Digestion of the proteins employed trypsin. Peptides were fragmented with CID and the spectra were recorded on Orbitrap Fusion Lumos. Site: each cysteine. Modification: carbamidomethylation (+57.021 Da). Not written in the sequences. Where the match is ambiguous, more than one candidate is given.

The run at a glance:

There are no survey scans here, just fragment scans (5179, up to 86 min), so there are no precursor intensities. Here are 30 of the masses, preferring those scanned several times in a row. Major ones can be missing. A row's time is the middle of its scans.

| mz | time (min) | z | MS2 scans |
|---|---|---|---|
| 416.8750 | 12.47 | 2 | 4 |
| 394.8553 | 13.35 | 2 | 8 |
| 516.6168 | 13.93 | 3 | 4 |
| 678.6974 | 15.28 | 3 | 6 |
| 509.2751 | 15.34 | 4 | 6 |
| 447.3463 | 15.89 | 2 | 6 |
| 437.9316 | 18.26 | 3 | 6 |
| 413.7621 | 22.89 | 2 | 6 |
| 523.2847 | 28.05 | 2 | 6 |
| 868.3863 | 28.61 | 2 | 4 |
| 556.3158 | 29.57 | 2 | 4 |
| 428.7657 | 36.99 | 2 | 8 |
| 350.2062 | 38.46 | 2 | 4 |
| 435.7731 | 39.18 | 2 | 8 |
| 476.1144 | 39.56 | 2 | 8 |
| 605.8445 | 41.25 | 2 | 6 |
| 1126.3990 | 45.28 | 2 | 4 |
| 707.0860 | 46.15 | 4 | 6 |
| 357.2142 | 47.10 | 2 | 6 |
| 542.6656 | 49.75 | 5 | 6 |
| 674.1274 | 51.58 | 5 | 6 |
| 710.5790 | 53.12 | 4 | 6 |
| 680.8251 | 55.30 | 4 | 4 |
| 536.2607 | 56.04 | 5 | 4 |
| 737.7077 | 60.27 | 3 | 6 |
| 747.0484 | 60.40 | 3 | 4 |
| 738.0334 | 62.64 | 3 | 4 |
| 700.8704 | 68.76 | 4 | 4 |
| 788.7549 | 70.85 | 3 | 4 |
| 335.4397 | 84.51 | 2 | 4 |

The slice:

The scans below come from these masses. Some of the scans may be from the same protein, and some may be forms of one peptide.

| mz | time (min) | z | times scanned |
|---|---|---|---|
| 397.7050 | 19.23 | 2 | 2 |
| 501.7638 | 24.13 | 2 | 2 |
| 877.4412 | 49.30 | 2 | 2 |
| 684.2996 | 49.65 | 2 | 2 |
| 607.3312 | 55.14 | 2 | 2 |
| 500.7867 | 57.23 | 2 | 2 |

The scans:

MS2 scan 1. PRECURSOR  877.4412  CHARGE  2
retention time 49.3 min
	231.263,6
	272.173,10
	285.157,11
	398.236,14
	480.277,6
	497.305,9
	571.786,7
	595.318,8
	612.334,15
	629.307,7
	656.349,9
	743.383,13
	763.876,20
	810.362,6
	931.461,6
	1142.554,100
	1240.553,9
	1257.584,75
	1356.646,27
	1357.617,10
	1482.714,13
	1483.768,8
Ion assignments:
272.17	y2
656.35	y6
743.38	y7
931.46	y9
1142.55	y11
571.79	y11^2
1257.58	y12
1356.65	y13
763.88	y15^2
285.16	b3
398.24	b4
497.31	b5
612.33	b6
1482.71	b15
1240.55	y12-NH3
480.28	b5-NH3
595.32	b6-NH3
Possible identities:
1) NLGLVDPNSTSGNNVPR (secure, 99%)

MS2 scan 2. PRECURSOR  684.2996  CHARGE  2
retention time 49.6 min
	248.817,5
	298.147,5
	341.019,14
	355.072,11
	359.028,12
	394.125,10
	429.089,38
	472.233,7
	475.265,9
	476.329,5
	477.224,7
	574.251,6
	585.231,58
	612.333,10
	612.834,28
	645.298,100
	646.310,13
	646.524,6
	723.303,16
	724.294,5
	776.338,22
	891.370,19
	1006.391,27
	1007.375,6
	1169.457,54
Ion assignments:
298.15	y3
645.30	y6
776.34	y7
891.37	y8
1006.39	y9
1169.46	y10
585.23	y10^2
723.30	b6
574.25	b5-H2O
394.13	int YDD
Possible identities:
1) VVYDDMPSYAAH (secure, 99%)

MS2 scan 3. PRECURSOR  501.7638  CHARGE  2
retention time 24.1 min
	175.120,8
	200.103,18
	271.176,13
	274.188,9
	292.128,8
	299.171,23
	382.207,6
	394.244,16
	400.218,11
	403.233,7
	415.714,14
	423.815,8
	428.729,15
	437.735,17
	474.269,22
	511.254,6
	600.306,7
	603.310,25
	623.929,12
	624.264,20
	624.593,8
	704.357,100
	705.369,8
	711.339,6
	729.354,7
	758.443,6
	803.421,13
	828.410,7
Ion assignments: no assignments
Possible identities: no reliable match

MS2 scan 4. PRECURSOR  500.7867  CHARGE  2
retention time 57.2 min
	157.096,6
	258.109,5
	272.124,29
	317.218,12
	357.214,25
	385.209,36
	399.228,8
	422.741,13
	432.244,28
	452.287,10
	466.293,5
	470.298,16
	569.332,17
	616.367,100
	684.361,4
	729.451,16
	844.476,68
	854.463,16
Ion assignments:
317.22	y3
432.24	y4
616.37	y6
729.45	y7
844.48	y8
422.74	y8^2
157.10	b2
272.12	b3
385.21	b4
569.33	b6
684.36	b7
854.46	b9
357.21	a4
258.11	int AN[+0.9840]A
Possible identities:
1) GVDILAN[+0.9840]AVK (secure, 99%)

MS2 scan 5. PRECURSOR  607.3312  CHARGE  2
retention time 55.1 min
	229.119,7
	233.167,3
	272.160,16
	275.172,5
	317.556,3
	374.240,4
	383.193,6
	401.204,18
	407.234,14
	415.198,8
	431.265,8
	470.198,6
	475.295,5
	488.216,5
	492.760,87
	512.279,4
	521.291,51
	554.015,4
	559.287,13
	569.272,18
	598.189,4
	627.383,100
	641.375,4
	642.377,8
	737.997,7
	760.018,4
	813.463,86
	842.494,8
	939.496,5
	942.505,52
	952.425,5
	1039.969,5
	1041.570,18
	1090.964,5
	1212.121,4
Ion assignments:
275.17	y3
374.24	y4
431.27	y5
627.38	y7
813.46	y8
407.23	y8^2
942.51	y9
1041.57	y10
521.29	y10^2
272.16	b3
401.20	b4
939.50	b9
383.19	b4-H2O
569.27	b5-H2O
229.12	int VE
415.20	int VEW
Possible identities:
1) TAVEWPVGVGAK (secure, 99%)

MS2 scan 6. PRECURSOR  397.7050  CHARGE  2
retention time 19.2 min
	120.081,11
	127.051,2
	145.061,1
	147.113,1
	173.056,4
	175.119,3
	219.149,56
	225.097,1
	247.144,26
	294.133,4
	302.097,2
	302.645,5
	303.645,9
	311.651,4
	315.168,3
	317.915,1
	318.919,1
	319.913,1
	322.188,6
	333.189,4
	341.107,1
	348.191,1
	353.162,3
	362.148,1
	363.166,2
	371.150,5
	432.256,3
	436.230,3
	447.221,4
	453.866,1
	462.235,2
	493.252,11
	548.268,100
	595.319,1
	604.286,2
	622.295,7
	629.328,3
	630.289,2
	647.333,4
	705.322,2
Ion assignments:
147.11	y1
447.22	y4
548.27	y5
647.33	y6
247.14	b2
348.19	b3
462.24	b4
315.17	y3-H2O
629.33	y6-H2O
630.29	b6-H2O
219.15	a2
120.08	imm(F)
Possible identities:
1) FVTNADK (probable, 95%)

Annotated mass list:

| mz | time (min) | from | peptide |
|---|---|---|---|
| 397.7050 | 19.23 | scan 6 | FVTNADK |
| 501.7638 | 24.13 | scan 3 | not assigned |
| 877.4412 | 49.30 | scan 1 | NLGLVDPNSTSGNNVPR |
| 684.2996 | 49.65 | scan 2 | VVYDDMPSYAAH |
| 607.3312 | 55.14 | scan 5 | TAVEWPVGVGAK |
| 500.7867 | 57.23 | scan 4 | GVDILAN[+0.9840]AVK |